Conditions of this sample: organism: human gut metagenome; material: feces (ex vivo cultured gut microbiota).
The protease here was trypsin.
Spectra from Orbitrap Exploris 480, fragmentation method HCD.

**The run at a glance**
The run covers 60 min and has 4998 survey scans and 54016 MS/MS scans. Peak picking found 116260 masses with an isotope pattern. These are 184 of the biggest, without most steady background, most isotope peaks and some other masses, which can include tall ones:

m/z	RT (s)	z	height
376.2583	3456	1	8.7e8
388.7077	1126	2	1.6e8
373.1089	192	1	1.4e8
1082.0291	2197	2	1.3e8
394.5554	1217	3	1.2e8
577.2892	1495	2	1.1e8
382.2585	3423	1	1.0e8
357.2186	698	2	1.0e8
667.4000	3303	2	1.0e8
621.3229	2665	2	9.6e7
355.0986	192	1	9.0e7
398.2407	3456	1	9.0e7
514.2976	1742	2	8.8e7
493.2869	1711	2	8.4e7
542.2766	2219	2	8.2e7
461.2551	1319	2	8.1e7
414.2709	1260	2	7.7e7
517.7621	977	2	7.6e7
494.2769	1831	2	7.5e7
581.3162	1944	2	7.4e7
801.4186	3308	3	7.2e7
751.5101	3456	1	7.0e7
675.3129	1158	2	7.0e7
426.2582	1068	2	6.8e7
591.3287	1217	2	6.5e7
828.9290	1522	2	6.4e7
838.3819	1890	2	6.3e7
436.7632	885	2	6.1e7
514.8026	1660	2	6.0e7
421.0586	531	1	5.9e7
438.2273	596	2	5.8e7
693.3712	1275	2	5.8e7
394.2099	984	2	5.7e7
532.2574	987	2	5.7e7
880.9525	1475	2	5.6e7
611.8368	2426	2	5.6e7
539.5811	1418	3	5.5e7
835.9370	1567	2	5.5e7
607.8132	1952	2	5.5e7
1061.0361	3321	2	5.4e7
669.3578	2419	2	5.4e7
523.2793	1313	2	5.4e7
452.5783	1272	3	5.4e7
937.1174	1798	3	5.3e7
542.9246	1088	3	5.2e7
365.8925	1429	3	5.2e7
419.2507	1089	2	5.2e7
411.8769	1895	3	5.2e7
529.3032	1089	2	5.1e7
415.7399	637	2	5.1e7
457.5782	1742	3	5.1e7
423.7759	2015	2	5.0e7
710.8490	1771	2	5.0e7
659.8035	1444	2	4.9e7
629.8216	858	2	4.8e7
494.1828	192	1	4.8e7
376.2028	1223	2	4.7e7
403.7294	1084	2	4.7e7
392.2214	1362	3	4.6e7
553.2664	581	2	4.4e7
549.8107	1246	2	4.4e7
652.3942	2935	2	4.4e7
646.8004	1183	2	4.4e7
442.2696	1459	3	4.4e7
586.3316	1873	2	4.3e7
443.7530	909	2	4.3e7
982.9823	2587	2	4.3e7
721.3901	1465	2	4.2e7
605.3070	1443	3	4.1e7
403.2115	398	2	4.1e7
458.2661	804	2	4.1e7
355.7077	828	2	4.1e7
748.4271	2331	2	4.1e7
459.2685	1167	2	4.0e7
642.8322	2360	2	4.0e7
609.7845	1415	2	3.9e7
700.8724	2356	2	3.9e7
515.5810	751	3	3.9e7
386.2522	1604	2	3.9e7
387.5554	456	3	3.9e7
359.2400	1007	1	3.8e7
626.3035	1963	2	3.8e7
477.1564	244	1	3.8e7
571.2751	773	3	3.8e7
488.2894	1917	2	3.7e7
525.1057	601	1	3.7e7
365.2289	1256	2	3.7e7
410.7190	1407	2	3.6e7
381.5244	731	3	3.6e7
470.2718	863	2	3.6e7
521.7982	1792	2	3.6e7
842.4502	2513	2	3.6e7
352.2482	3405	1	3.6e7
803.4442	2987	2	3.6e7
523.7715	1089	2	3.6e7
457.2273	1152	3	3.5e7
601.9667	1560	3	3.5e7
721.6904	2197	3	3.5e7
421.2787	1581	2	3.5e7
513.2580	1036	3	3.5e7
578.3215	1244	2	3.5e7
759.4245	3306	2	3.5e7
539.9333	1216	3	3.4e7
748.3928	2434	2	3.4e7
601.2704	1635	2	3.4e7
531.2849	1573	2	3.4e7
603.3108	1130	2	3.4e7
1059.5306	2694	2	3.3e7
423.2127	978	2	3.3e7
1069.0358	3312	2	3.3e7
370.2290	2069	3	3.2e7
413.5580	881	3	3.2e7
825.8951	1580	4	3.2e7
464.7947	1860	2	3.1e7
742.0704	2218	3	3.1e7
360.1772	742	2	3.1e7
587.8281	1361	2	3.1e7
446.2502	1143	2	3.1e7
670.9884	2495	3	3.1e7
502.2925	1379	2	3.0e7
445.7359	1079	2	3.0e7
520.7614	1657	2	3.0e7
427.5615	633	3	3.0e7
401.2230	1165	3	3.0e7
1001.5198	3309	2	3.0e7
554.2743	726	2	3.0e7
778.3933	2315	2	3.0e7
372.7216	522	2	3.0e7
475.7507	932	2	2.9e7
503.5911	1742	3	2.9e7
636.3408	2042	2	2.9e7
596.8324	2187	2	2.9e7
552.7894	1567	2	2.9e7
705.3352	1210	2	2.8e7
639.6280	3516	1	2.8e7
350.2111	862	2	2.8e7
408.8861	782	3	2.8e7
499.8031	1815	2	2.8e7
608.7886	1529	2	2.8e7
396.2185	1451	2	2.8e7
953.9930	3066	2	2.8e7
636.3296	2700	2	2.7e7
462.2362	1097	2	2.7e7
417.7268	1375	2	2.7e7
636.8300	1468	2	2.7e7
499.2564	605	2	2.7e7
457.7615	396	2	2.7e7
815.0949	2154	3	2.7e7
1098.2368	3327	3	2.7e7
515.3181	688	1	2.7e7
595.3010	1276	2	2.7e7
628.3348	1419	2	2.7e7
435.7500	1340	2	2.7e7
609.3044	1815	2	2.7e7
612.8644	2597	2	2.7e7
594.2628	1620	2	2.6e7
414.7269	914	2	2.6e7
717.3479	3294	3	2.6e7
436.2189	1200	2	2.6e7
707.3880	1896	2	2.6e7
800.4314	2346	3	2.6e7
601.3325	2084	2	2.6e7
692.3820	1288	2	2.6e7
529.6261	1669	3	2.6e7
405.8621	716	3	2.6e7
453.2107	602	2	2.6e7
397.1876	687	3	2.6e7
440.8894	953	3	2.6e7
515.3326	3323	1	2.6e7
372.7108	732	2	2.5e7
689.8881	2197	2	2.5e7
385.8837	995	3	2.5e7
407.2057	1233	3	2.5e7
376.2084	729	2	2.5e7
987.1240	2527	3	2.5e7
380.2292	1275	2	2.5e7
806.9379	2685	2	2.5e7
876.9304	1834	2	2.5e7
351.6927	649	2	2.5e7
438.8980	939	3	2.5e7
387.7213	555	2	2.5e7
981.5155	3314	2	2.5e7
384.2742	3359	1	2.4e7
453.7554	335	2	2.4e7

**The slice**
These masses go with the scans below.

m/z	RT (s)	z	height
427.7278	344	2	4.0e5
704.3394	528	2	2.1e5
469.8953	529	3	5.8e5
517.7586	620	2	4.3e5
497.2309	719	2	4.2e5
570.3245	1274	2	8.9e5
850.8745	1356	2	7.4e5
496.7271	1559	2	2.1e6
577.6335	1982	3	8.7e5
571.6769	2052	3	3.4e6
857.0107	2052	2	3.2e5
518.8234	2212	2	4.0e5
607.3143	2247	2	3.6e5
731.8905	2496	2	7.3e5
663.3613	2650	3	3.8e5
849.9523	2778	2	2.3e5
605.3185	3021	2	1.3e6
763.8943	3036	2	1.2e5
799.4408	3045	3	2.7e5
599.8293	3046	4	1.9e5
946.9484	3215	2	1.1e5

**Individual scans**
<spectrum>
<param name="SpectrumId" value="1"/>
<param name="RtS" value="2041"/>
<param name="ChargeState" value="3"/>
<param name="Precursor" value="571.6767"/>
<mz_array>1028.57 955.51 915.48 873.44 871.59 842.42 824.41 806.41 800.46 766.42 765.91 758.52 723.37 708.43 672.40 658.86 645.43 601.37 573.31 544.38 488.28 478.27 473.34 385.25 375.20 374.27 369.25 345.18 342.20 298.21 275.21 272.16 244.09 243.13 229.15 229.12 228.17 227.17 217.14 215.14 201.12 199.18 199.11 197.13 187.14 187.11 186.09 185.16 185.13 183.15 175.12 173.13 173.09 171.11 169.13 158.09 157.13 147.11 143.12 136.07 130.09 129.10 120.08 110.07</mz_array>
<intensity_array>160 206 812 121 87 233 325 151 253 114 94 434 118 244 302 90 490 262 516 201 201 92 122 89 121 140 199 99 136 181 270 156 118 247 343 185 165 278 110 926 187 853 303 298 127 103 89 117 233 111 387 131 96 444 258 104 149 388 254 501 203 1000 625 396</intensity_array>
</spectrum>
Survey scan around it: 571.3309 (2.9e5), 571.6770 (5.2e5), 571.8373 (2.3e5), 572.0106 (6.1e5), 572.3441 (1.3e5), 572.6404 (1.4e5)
Labelled peaks: 147.11 y1 +K, 275.21 y2 +K, 374.27 y3 +V, 473.34 y4 +V, 544.38 y5 +A, 645.43 y6 +T, 758.52 y7 +L, 871.59 y8 +I, 708.43 y14 2+, 197.13 b2 +VP, 842.42 b9, 955.51 b10 +I, 129.10 y1-H2O, 130.09 y1-NH3, 478.27 b5-H2O, 723.37 b8-H2O, 824.41 b9-H2O, 169.13 a2, 272.16 int(TAV), 385.25 int(LTAV)
Proposed sequence: VPTPTGSTTILTAVVKK
Assignment confidence: very strong

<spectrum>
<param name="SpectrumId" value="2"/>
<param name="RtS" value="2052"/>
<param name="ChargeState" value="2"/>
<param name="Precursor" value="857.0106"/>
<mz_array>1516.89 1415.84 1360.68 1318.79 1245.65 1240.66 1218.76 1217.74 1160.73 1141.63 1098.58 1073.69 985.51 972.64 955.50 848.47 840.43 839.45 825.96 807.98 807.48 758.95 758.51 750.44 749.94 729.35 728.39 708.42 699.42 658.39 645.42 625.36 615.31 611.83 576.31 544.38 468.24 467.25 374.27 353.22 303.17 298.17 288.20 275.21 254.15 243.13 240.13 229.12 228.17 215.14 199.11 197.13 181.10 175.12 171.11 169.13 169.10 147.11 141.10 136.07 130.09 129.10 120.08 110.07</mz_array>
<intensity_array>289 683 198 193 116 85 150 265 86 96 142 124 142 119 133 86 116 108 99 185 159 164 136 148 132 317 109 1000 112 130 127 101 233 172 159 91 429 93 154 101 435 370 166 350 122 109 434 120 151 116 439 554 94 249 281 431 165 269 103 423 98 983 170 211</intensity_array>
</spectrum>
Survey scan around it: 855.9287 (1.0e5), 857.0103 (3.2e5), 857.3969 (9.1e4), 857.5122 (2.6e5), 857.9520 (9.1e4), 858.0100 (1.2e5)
Same neutral mass as scan 1, at another charge and at about the same time. Shared peaks include that scan's b10, y1, y2, y3, y5, y6, y7 and y14 2+.
Labelled peaks: 147.11 y1 +K, 275.21 y2 +K, 374.27 y3 +V, 544.38 y5 +AV, 645.42 y6 +T, 758.51 y7 +L, 972.64 y9 +TI, 1073.69 y10 +T, 1160.73 y11 +S, 1217.74 y12 +G, 1318.79 y13 +T, 1415.84 y14 +P, 708.42 y14 2+, 1516.89 y15 +T, 758.95 y15 2+, 197.13 b2 +VP, 298.17 b3 +T, 955.50 b10, 1240.66 b13 +LTA, 129.10 y1-H2O, 130.09 y1-NH3, 699.42 y14-H2O 2+, 749.94 y15-H2O 2+, 750.44 y15-NH3 2+, 169.13 a2, 171.11 int(AV), 181.10 int(PT-H2O), 199.11 int(PT), 215.14 int(TI), 228.17 int(VK)
Proposed sequence: VPTPTGSTTILTAVVKK
Assignment confidence: very strong

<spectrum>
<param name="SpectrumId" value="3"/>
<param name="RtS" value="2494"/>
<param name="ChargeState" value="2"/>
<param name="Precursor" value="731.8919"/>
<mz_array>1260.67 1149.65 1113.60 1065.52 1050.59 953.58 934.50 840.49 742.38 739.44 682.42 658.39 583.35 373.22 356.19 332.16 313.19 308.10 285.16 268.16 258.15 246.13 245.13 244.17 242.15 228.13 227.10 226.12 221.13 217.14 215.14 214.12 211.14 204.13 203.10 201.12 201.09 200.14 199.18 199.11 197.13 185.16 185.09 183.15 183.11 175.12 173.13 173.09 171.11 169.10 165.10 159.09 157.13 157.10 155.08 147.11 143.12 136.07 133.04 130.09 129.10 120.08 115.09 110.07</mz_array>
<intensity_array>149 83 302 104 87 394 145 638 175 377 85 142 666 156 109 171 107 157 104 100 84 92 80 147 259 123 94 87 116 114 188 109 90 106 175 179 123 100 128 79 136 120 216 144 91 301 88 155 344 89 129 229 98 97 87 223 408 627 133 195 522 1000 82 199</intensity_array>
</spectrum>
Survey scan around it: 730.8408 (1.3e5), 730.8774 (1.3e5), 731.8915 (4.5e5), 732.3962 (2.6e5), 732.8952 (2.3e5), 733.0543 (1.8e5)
Labelled peaks: 175.12 y1 +R, 373.22 y3 +PT, 583.35 y5 +PL, 682.42 y6 +V, 739.44 y7 +G, 840.49 y8 +T, 953.58 y9 +L, 1113.60 y10 +C[Carbamidomethyl], 1260.67 y11 +F, 203.10 b2 +TT, 356.19 y3-NH3, 185.09 b2-H2O, 332.16 b3-H2O, 258.15 int(TGV), 120.08 imm F, 133.04 imm C(cam)
Proposed sequence: TTFC[Carbamidomethyl]LTGVPLPTR
Assignment confidence: very strong

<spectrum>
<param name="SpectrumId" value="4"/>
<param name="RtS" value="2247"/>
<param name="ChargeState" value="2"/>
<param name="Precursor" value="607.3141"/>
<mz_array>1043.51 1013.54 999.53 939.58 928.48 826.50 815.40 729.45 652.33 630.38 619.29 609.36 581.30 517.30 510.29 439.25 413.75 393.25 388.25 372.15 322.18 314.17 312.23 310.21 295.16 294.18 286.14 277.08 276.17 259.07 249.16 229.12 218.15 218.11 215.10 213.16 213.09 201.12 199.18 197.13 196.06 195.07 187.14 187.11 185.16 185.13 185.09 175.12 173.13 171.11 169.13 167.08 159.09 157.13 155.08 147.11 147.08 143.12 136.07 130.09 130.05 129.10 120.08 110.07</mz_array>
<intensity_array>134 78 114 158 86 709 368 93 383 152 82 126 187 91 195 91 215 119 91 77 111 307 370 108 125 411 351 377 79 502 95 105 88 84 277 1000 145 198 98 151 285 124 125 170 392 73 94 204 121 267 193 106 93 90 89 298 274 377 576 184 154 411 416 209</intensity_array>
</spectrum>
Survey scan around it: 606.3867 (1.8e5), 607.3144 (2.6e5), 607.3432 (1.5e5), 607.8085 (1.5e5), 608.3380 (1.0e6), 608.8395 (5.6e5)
Labelled peaks: 175.12 y1 +R, 276.17 y2 +T, 581.30 y5 +GTF, 652.33 y6 +A, 815.40 y7 +Y, 928.48 y8 +L, 1043.51 y9 +D, 171.11 b2 +GL, 286.14 b3 +D, 143.12 a2, 120.08 imm F, 136.07 imm Y
Proposed sequence: GLDLYAGTFTR
Assignment confidence: very strong

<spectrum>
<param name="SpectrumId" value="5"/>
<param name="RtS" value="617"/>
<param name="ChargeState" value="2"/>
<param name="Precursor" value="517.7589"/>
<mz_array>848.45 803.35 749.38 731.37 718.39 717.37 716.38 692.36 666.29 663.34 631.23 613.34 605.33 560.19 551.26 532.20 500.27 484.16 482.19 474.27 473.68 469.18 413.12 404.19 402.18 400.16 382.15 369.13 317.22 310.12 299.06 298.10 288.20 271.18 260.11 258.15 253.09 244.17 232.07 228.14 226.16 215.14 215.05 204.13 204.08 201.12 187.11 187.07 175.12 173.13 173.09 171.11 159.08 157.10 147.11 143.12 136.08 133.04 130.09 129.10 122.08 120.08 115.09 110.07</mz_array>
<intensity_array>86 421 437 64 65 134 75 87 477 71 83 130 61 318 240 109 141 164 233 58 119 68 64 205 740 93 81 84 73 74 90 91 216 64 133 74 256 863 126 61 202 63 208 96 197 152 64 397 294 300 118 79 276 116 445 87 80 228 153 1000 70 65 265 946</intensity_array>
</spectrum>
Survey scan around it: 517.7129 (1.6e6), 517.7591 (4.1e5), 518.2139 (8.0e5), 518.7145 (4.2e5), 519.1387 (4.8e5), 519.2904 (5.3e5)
Labelled peaks: 147.11 y1 +K, 204.13 y2 +G, 317.22 y3 +L, 605.33 y6 +SSN, 692.36 y7 +S, 749.38 y8 +G, 848.45 y9 +V, 187.07 b2 +DA, 129.10 y1-H2O, 130.09 y1-NH3, 187.11 y2-NH3, 731.37 y8-H2O, 159.08 a2, 258.15 a3
Proposed sequence: DAVGSSSNLGK
Assignment confidence: very strong

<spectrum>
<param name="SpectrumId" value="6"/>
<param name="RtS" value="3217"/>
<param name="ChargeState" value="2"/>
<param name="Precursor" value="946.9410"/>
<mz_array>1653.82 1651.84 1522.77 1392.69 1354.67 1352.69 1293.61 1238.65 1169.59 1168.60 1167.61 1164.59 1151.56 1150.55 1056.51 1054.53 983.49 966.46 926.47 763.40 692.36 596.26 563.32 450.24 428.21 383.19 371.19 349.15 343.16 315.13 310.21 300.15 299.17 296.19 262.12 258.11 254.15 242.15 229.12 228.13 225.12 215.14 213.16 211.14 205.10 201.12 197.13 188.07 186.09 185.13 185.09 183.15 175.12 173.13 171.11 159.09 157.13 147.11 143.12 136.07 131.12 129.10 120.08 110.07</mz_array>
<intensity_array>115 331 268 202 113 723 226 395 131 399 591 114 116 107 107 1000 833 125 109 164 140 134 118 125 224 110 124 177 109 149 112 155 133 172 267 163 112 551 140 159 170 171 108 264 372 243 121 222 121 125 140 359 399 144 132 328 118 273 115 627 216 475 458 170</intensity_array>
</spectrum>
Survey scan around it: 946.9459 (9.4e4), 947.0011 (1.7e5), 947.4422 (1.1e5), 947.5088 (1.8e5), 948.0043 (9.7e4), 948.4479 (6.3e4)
Labelled peaks: nothing assigned
Proposed sequence: no peptide assigned
Some peaks fit a peptide that may have been co-isolated: IQEGINALAGYAEIFQR/2 at m/z 947.00, with 175.12 y1, 242.15 b2, 428.21 b4, 450.24 y3, 763.40 y6, 926.47 y7, 1054.53 y9, 1167.61 y10, 1238.65 y11, 1651.84 y15

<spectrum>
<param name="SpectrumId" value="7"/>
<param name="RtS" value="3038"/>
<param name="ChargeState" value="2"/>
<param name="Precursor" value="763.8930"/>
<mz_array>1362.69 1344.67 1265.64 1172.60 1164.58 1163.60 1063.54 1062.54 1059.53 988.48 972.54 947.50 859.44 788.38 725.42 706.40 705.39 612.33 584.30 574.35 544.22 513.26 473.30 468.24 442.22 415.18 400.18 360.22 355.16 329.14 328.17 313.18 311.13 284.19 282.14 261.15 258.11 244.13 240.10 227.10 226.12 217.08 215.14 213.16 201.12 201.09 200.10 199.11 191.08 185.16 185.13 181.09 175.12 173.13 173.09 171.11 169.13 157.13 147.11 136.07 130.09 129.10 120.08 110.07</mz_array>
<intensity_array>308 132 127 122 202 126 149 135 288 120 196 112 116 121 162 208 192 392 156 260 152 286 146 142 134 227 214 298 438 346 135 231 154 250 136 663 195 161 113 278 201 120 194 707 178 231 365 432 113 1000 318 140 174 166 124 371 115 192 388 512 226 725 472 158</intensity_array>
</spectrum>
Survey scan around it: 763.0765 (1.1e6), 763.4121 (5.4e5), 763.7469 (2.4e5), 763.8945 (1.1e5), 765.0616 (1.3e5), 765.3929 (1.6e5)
Labelled peaks: 147.11 y1 +K, 859.44 y8, 988.48 y9 +E, 1059.53 y10 +A, 1172.60 y11 +I, 227.10 b2 +PE, 355.16 b3 +Q, 468.24 b4 +I, 129.10 y1-H2O, 130.09 y1-NH3, 199.11 a2
Proposed sequence: PEQIAEAALQDDVK
Assignment confidence: moderate

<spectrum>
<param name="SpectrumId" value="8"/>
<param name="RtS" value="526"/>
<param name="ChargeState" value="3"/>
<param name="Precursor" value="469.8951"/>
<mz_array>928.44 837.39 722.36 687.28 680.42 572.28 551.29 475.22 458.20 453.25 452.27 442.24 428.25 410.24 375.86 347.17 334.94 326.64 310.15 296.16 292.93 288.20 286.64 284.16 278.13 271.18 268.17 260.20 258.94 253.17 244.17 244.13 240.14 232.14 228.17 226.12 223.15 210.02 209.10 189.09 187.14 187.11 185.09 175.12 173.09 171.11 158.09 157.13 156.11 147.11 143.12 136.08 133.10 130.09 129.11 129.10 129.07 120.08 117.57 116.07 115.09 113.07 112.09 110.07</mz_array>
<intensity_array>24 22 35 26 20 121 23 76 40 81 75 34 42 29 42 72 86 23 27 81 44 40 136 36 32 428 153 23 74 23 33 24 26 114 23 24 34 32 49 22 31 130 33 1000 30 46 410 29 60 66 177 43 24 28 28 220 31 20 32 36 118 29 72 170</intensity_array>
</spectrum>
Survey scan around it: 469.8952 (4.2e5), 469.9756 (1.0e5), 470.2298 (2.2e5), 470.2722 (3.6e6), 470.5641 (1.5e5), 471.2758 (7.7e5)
Labelled peaks: 175.12 y1 +R, 232.14 y2 +G, 347.17 y3 +D, 475.22 y4 +Q, 572.28 y5 +P, 286.64 y5 2+, 171.11 b2 +GL, 551.29 b6, 722.36 b8 +GN, 158.09 y1-NH3, 458.20 y4-NH3, 278.13 y5-NH3 2+, 143.12 a2, 244.17 a3, 129.07 int(AG), 173.09 int(TA), 209.10 int(AH), 226.12 int(PQ), 310.15 int(TAH), 110.07 imm H, 112.09 imm R-NH3, 129.11 imm R
Proposed sequence: GLTAHAGNNPQDGR
Assignment confidence: very strong

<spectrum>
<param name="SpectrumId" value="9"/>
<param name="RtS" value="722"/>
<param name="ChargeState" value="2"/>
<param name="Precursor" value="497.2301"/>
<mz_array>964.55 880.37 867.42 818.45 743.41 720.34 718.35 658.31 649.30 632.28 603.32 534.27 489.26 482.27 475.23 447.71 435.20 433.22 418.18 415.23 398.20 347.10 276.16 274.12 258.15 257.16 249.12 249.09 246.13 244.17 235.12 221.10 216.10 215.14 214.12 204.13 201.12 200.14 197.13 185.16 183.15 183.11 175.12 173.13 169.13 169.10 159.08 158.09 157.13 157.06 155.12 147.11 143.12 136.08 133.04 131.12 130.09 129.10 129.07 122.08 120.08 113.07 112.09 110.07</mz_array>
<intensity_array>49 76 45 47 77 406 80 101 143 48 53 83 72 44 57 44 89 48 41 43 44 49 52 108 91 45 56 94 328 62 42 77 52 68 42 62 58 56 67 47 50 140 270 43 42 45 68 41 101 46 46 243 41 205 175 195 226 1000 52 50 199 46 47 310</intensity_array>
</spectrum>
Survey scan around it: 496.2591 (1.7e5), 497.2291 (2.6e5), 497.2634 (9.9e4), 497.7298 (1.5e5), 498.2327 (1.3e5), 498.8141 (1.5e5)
Labelled peaks: 147.11 y1 +K, 435.20 y3 +C[Carbamidomethyl]Q, 534.27 y4 +V, 649.30 y5 +D, 720.34 y6 +A, 880.37 y7 +C[Carbamidomethyl], 274.12 b2 +LC[Carbamidomethyl], 129.10 y1-H2O, 130.09 y1-NH3, 257.16 y2-H2O, 258.15 y2-NH3, 418.18 y3-NH3, 632.28 y5-NH3, 246.13 a2, 347.10 int(C[Carbamidomethyl]AD), 133.04 imm C(cam)
Proposed sequence: LC[Carbamidomethyl]ADVC[Carbamidomethyl]QK
Assignment confidence: very strong

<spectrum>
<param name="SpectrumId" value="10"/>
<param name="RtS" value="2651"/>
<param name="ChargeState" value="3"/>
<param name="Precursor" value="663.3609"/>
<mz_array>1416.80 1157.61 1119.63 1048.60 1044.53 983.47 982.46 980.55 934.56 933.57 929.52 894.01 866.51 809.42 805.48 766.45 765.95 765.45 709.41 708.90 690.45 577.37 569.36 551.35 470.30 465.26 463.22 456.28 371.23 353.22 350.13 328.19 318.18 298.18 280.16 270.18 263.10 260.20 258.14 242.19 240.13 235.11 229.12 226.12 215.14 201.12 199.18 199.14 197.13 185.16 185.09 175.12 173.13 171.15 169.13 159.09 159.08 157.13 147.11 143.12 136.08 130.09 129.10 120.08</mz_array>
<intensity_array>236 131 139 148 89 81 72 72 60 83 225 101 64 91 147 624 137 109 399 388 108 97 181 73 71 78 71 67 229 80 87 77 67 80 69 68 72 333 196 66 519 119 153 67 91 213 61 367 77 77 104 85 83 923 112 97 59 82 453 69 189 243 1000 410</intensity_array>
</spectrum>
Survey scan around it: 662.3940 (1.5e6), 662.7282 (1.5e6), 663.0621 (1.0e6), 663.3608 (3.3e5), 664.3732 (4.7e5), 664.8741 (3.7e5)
Labelled peaks: 147.11 y1 +K, 260.20 y2 +L, 809.42 y14 2+, 159.08 b2 +AS, 258.14 b3 +V, 371.23 b4 +I, 129.10 y1-H2O, 130.09 y1-NH3, 242.19 y2-H2O, 456.28 y8-NH3 2+, 240.13 b3-H2O, 353.22 b4-H2O, 159.09 imm W
Proposed sequence: ASVITTDWDAIKGEQILK
Assignment confidence: strong
Likely interfering peptide: VVEKLPSIADKDIGFILK/3 at m/z 662.39, with 199.14 b2, 328.19 b3, 569.36 b5, 577.37 y5, 690.45 y6, 805.48 y7, 933.57 y8, 1048.60 y9, 1119.63 y10, 1416.80 y13

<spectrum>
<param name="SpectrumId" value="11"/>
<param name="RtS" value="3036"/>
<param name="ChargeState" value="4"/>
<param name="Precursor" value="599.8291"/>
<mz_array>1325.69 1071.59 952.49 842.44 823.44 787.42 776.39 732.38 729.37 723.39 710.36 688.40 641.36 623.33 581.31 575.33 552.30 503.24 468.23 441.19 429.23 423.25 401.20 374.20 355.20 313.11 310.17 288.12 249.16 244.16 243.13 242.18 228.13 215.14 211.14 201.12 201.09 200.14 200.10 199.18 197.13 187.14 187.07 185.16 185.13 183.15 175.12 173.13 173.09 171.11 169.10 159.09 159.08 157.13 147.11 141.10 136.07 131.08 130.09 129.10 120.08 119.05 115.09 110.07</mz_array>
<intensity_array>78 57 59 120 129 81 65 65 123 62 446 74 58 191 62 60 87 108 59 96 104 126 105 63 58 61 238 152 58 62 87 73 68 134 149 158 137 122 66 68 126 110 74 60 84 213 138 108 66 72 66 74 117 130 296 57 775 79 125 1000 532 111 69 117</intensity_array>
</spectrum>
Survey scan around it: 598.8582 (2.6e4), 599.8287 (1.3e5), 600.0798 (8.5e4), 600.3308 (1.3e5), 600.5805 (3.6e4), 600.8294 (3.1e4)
Labelled peaks: 147.11 y1 +K, 310.17 y2 +Y, 423.25 y3 +L, 552.30 y4 +E, 623.33 y5 +A, 710.36 y6 +S, 823.44 y7 +L, 952.49 y8 +E, 1325.69 y11 +PLY, 242.18 b2 +IK, 729.37 b7, 842.44 b8 +L, 1071.59 b10 +TK, 641.36 b12 2+ +PL, 787.42 b14 2+ +YE, 129.10 y1-H2O, 130.09 y1-NH3, 468.23 y8-NH3 2+, 288.12 int(ADT), 374.20 int(PLY), 401.20 int(ELSA), 503.24 int(PLYE), 136.07 imm Y
Proposed sequence: IKADTEALTKPLYELSAELYK
Assignment confidence: very strong

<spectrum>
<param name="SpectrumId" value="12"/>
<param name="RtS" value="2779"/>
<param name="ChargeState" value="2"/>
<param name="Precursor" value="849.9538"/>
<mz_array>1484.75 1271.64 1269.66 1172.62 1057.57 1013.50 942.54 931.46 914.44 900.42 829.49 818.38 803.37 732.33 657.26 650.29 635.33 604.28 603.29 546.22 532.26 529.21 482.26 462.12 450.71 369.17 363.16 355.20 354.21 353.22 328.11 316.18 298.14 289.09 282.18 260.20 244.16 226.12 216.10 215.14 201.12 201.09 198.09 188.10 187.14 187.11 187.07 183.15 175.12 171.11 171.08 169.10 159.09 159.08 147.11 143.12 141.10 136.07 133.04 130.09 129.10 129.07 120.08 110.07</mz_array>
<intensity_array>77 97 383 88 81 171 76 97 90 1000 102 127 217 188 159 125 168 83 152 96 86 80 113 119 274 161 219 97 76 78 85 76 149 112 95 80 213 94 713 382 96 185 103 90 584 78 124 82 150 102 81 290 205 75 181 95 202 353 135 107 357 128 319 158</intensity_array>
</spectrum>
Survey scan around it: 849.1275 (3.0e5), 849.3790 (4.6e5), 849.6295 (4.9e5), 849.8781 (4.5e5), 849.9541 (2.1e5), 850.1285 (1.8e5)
Labelled peaks: 147.11 y1 +K, 260.20 y2 +L, 1172.62 y11, 1269.66 y12 +P, 635.33 y12 2+, 1484.75 y14 +TN, 215.14 b2 +TI, 316.18 b3 +T, 129.10 y1-H2O, 130.09 y1-NH3, 187.14 a2, 328.11 int(PDD)
Proposed sequence: TITNPDDLNALEAALK
Assignment confidence: very strong

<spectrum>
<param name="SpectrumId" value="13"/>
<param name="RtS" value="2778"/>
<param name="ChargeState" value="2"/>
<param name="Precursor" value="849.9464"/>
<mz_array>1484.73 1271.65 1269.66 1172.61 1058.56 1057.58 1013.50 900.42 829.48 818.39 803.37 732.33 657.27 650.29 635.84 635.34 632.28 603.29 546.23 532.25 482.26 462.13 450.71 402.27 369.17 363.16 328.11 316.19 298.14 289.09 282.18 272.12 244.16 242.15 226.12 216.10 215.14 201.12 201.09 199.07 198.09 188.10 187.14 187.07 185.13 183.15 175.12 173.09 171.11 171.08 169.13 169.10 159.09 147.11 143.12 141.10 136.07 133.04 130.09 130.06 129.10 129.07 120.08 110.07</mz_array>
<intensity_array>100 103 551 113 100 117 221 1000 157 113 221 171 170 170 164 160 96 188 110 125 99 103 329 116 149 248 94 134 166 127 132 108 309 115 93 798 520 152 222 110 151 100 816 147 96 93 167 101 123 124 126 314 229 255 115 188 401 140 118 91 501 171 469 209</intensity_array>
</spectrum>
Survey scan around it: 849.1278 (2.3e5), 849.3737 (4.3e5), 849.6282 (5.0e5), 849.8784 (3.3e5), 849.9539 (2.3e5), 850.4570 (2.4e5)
Same precursor as scan 12 and at about the same time. Recurring here: scan 12's b2, b3, y1, y11, y12, y12 2+ and y14.
Labelled peaks: 147.11 y1 +K, 402.27 y4 +AAL, 829.48 y8, 1057.58 y10 +DL, 1172.61 y11 +D, 1269.66 y12 +P, 635.34 y12 2+, 1484.73 y14 +TN, 215.14 b2 +TI, 316.19 b3 +T, 129.10 y1-H2O, 130.09 y1-NH3, 187.14 a2, 272.12 int(EAA), 328.11 int(PDD), 635.84 y12 2+ isotope
Proposed sequence: TITNPDDLNALEAALK
Assignment confidence: very strong

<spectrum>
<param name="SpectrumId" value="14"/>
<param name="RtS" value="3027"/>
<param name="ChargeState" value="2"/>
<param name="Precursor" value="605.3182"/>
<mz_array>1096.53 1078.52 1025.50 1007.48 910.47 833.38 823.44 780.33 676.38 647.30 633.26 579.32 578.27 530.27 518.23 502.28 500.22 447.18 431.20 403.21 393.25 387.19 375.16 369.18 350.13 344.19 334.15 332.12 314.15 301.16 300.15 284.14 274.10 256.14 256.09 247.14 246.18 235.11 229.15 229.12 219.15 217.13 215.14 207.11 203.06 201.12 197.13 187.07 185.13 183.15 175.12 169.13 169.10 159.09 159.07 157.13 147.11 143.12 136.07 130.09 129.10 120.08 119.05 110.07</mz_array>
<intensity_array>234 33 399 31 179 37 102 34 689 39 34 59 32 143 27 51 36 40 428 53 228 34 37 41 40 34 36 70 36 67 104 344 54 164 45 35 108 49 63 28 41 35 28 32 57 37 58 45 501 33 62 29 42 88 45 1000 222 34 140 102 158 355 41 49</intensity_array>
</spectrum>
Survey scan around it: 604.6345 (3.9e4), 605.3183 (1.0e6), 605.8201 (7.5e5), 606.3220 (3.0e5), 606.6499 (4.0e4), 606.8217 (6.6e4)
Labelled peaks: 147.11 y1 +K, 246.18 y2 +V, 393.25 y3 +F, 579.32 y4 +W, 676.38 y5 +P, 823.44 y6 +F, 910.47 y7 +S, 1025.50 y8 +D, 1096.53 y9 +A, 185.13 b2 +LA, 300.15 b3 +D, 387.19 b4 +S, 129.10 y1-H2O, 130.09 y1-NH3, 229.15 y2-NH3, 1007.48 y8-H2O, 1078.52 y9-H2O, 369.18 b4-H2O, 157.13 a2, 159.07 int(AD-CO), 187.07 int(AD), 203.06 int(DS), 207.11 int(SF-CO), 219.15 int(FV-CO), 235.11 int(SF), 247.14 int(FV), 256.09 int(ADS-H2O), 256.14 int(PW-CO), 274.10 int(ADS), 284.14 int(PW), 332.12 int(DSF-H2O), 334.15 int(WF), 350.13 int(DSF), 431.20 int(FPW), 530.27 int(PWFV), 578.27 int(FPWF), 120.08 imm F, 159.09 imm W
Proposed sequence: LADSFPWFVK
Assignment confidence: very strong

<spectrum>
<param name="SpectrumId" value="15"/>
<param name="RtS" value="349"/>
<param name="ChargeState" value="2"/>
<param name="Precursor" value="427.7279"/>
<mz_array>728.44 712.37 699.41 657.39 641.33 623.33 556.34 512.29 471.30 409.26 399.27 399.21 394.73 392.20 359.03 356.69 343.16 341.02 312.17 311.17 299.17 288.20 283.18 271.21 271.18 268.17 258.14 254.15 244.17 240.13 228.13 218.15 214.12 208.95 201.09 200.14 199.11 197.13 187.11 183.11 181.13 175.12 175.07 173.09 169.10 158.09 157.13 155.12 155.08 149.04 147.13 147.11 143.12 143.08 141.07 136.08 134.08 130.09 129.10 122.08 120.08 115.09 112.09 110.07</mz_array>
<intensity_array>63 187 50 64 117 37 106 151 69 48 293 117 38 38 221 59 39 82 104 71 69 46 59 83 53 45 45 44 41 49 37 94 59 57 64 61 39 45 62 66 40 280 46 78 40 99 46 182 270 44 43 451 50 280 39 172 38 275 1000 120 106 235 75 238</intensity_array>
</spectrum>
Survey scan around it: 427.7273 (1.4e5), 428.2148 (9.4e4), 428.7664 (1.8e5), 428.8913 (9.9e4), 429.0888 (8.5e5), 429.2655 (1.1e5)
Labelled peaks: 175.12 y1 +R, 312.17 y2 +H, 399.21 y3 +S, 512.29 y4 +L, 641.33 y5 +E, 712.37 y6 +A, 356.69 y6 2+, 392.20 y7 2+ +A, 143.08 b2 +AA, 214.12 b3 +A, 343.16 b4 +E, 158.09 y1-NH3, 623.33 y5-H2O, 115.09 a2, 110.07 imm H, 112.09 imm R-NH3
Proposed sequence: AAAELSHR
Assignment confidence: very strong

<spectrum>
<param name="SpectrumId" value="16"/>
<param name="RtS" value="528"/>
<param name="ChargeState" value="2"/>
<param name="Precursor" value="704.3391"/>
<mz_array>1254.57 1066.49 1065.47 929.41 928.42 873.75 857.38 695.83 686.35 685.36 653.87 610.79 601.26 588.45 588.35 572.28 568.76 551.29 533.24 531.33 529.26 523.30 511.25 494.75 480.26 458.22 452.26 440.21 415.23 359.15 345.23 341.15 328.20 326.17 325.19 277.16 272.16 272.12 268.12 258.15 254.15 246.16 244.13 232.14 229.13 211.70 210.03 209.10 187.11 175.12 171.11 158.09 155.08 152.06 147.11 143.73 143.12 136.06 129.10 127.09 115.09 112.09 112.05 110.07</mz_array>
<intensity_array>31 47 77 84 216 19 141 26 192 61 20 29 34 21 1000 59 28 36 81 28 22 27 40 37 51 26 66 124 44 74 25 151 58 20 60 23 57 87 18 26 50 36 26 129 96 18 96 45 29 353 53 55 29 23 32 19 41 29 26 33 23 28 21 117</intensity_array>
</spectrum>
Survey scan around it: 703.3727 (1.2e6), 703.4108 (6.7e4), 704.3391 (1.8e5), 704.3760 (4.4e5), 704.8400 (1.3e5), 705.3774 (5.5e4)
The same neutral mass as scan 8, in a different charge state and at about the same time. Recurring here: that scan's b2, b6, y1, y2 and y5.
Labelled peaks: 175.12 y1 +R, 232.14 y2 +G, 572.28 y5 +PQD, 857.38 y8 +GNN, 928.42 y9 +A, 1065.47 y10 +H, 533.24 y10 2+, 568.76 y11 2+ +A, 171.11 b2 +GL, 272.16 b3 +T, 480.26 b5 +AH, 551.29 b6 +A, 158.09 y1-NH3, 254.15 b3-H2O, 325.19 b4-H2O, 458.22 b10-H2O 2+, 143.12 a2, 452.26 a5, 523.30 a6, 695.83 parent-NH3 2+, 341.15 int(PQD), 110.07 imm H, 112.09 imm R-NH3
Proposed sequence: GLTAHAGNNPQDGR
Assignment confidence: very strong

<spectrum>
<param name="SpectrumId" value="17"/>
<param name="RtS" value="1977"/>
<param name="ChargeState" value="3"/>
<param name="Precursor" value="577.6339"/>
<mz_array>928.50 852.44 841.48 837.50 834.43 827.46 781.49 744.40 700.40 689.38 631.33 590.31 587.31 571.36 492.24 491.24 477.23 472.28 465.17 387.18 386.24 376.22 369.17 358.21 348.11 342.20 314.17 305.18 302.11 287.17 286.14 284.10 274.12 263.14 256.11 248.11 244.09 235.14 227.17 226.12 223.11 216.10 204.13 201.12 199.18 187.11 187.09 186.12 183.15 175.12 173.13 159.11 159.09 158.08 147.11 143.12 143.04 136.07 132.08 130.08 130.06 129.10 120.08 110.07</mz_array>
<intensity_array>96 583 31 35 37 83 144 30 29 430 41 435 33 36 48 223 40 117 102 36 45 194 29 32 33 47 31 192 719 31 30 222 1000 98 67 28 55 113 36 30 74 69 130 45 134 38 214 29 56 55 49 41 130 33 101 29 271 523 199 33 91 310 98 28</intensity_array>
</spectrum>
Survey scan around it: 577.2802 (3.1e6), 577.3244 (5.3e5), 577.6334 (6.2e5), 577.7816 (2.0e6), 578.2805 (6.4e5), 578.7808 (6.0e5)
Labelled peaks: 175.12 y1 +R, 472.28 y4 +PTV, 571.36 y5 +V, 781.49 y7 +PI, 744.40 y13 2+, 244.09 b2 +NE, 358.21 y3-NH3, 216.10 a2, 136.07 imm Y, 159.09 imm W
Proposed sequence: NEGYWGDKPIVPTVR
Assignment confidence: strong
Likely interfering peptide: DWYVVDATGK/2 at m/z 577.28, with 147.11 y1, 204.13 y2, 302.11 b2, 305.18 y3, 376.22 y4, 465.17 b3, 491.24 y5, 590.31 y6, 689.38 y7, 852.44 y8

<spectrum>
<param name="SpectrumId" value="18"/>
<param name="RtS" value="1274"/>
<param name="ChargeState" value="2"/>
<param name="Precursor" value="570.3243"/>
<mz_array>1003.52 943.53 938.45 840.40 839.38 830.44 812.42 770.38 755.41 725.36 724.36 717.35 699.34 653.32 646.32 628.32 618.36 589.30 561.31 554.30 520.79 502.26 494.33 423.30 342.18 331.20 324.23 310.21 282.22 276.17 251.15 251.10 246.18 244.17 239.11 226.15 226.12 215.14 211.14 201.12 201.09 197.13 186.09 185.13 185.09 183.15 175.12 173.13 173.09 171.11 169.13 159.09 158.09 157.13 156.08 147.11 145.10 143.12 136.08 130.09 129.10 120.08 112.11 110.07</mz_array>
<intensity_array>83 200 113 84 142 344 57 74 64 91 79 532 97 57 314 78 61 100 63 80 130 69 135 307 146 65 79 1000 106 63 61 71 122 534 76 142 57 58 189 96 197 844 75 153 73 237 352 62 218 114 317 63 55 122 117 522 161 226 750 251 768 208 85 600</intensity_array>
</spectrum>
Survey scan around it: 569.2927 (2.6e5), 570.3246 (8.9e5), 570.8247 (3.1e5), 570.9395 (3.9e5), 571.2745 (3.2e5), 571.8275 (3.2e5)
Labelled peaks: nothing assigned
Proposed sequence: no peptide assigned

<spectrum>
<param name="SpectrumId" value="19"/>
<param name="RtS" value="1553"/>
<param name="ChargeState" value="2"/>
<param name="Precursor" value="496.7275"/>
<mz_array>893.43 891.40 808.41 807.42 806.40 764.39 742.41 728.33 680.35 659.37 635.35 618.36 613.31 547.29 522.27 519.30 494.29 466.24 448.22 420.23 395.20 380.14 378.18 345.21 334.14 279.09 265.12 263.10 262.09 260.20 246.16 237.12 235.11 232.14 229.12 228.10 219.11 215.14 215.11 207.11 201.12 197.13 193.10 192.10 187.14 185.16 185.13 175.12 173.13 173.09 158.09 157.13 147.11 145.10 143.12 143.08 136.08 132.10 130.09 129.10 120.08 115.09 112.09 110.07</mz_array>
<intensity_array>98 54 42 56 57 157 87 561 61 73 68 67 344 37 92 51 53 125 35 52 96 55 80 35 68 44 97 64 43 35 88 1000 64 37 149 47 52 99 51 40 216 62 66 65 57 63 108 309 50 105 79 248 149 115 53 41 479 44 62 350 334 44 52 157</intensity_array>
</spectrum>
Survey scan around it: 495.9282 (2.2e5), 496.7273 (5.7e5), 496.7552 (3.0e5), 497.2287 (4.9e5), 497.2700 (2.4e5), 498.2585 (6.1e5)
Labelled peaks: 175.12 y1 +R, 232.14 y2 +G, 395.20 y3 +Y, 466.24 y4 +A, 613.31 y5 +F, 728.33 y6 +D, 891.40 y7 +Y, 265.12 b2 +TY, 380.14 b3 +D, 158.09 y1-NH3, 215.11 y2-NH3, 378.18 y3-NH3, 237.12 a2, 219.11 int(FA), 263.10 int(DF), 279.09 int(YD), 334.14 int(DFA), 112.09 imm R-NH3, 120.08 imm F, 136.08 imm Y
Proposed sequence: TYDFAYGR
Assignment confidence: very strong

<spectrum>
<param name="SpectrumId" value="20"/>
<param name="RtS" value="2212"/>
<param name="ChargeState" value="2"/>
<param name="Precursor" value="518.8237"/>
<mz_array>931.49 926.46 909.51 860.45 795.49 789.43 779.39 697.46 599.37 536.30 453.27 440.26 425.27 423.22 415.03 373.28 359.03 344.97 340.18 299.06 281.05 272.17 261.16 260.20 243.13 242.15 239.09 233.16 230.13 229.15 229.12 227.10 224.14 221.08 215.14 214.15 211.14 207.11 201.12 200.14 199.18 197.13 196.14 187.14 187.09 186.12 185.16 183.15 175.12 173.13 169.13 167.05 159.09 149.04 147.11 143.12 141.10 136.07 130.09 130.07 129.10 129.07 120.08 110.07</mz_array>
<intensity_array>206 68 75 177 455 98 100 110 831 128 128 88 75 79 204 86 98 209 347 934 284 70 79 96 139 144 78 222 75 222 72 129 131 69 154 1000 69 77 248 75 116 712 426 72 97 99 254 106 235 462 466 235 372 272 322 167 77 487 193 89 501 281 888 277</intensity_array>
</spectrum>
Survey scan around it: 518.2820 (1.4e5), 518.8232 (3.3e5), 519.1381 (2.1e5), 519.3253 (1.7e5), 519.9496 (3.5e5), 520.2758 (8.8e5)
Labelled peaks: 147.11 y1 +K, 260.20 y2 +I, 373.28 y3 +L, 599.37 y5 +PE, 795.49 y7 +PV, 242.15 b2 +QI, 129.10 y1-H2O, 130.09 y1-NH3, 224.14 b2-H2O, 214.15 a2, 340.18 int(PEL), 423.22 int(PVPE), 453.27 int(PELI), 536.30 int(PVPEL)
Proposed sequence: QIPVPELIK
Assignment confidence: moderate

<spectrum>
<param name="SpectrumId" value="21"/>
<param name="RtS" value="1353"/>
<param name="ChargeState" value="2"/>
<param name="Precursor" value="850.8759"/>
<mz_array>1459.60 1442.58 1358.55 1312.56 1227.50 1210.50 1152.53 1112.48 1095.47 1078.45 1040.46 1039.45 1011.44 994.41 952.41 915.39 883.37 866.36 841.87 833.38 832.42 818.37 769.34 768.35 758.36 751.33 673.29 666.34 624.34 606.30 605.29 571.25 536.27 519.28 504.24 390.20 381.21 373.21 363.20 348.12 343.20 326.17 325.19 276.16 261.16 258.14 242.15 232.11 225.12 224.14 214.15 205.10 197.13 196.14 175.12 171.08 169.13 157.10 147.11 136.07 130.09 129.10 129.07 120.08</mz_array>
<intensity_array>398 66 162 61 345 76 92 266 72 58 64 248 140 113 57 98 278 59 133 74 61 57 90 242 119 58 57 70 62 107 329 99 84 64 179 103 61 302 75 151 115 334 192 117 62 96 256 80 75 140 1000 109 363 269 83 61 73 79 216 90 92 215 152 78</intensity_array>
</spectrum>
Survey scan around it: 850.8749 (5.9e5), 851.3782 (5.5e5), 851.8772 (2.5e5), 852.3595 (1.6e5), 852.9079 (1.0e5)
Labelled peaks: 147.11 y1 +K, 276.16 y2 +E, 390.20 y3 +N, 504.24 y4 +N, 605.29 y5 +T, 768.35 y6 +Y, 883.37 y7 +D, 1011.44 y8 +Q, 1112.48 y9 +T, 1227.50 y10 +D, 1358.55 y11 +M, 1459.60 y12 +T, 242.15 b2 +QI, 343.20 b3 +T, 818.37 b7, 129.10 y1-H2O, 130.09 y1-NH3, 258.14 y2-H2O, 751.33 y6-NH3, 866.36 y7-NH3, 994.41 y8-NH3, 1095.47 y9-NH3, 1442.58 y12-NH3, 224.14 b2-H2O, 225.12 b2-NH3, 325.19 b3-H2O, 326.17 b3-NH3, 571.25 b5-H2O, 673.29 b6-NH3, 915.39 b8-H2O, 1078.45 b9-H2O, 214.15 a2, 841.87 parent-H2O 2+, 348.12 int(TMD), 136.07 imm Y
Proposed sequence: QITMDTQDYTNNEK
Assignment confidence: very strong

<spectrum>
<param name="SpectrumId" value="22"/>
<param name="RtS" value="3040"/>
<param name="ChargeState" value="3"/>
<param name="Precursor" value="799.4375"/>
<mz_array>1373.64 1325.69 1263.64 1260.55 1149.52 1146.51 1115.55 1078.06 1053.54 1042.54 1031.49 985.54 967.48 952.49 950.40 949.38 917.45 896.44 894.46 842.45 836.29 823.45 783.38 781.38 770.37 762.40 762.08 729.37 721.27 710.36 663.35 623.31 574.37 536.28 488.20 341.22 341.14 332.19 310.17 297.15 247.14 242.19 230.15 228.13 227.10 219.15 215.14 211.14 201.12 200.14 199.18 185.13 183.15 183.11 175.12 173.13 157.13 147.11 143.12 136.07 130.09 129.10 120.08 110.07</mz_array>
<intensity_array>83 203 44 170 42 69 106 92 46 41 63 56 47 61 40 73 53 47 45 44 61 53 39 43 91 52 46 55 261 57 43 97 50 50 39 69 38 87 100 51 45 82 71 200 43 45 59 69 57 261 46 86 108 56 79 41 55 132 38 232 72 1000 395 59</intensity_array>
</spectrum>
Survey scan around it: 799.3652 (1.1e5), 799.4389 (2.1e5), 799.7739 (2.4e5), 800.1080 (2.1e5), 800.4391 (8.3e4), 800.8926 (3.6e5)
The same neutral mass as scan 11, at another charge and at about the same time. Shared peaks include that scan's b7, b8, y1, y2, y6, y7, y8 and y11.
Labelled peaks: 147.11 y1 +K, 310.17 y2 +Y, 710.36 y6, 823.45 y7 +L, 952.49 y8 +E, 1115.55 y9 +Y, 1325.69 y11 +PL, 663.35 y11 2+, 1042.54 y18 2+, 1078.06 y19 2+ +A, 242.19 b2 +IK, 729.37 b7, 842.45 b8 +L, 129.10 y1-H2O, 130.09 y1-NH3, 136.07 imm Y
Proposed sequence: IKADTEALTKPLYELSAELYK
Assignment confidence: very strong

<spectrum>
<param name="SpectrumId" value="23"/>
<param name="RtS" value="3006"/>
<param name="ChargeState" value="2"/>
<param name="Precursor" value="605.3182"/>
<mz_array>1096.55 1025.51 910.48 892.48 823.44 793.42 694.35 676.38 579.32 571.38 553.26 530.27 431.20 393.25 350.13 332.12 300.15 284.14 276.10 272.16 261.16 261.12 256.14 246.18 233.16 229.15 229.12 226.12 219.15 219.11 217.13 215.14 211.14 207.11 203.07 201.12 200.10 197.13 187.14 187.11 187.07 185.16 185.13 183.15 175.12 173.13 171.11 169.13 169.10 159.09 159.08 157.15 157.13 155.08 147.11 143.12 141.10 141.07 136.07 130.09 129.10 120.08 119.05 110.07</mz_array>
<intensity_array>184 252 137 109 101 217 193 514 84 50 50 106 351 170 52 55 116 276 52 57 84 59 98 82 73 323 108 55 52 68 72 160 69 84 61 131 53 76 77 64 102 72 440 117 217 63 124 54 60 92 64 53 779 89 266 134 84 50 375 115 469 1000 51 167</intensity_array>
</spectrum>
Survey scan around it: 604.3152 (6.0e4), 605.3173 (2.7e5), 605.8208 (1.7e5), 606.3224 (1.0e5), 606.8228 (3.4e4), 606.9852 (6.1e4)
The same precursor as scan 14 and at about the same time. The peaks in common include scan 14's y2, y3, y4, y5, y6, y7, y8 and y9.
Labelled peaks: 147.11 y1 +K, 246.18 y2 +V, 393.25 y3 +F, 579.32 y4 +W, 676.38 y5 +P, 823.44 y6 +F, 910.48 y7 +S, 1025.51 y8 +D, 1096.55 y9 +A, 185.13 b2 +LA, 300.15 b3 +D, 129.10 y1-H2O, 130.09 y1-NH3, 229.15 y2-NH3, 157.13 a2, 159.08 int(AD-CO), 187.07 int(AD), 203.07 int(DS), 256.14 int(PW-CO), 284.14 int(PW), 332.12 int(DSF-H2O), 350.13 int(DSF), 431.20 int(FPW), 530.27 int(PWFV), 120.08 imm F, 159.09 imm W
Proposed sequence: LADSFPWFVK
Assignment confidence: very strong

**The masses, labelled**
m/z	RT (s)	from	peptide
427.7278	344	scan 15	AAAELSHR
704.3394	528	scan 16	GLTAHAGNNPQDGR
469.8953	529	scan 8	GLTAHAGNNPQDGR
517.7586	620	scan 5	DAVGSSSNLGK
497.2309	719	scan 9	LC[Carbamidomethyl]ADVC[Carbamidomethyl]QK
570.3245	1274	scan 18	not assigned
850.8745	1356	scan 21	QITMDTQDYTNNEK
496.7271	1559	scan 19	TYDFAYGR
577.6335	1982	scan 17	NEGYWGDKPIVPTVR
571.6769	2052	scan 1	VPTPTGSTTILTAVVKK
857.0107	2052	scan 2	VPTPTGSTTILTAVVKK
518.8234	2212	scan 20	QIPVPELIK (uncertain)
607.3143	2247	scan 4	GLDLYAGTFTR
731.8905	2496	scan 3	TTFC[Carbamidomethyl]LTGVPLPTR
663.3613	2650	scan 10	ASVITTDWDAIKGEQILK
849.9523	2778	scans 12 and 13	TITNPDDLNALEAALK
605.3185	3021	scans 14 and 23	LADSFPWFVK
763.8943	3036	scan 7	PEQIAEAALQDDVK (uncertain)
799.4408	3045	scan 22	IKADTEALTKPLYELSAELYK
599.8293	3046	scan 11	IKADTEALTKPLYELSAELYK
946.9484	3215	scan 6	not assigned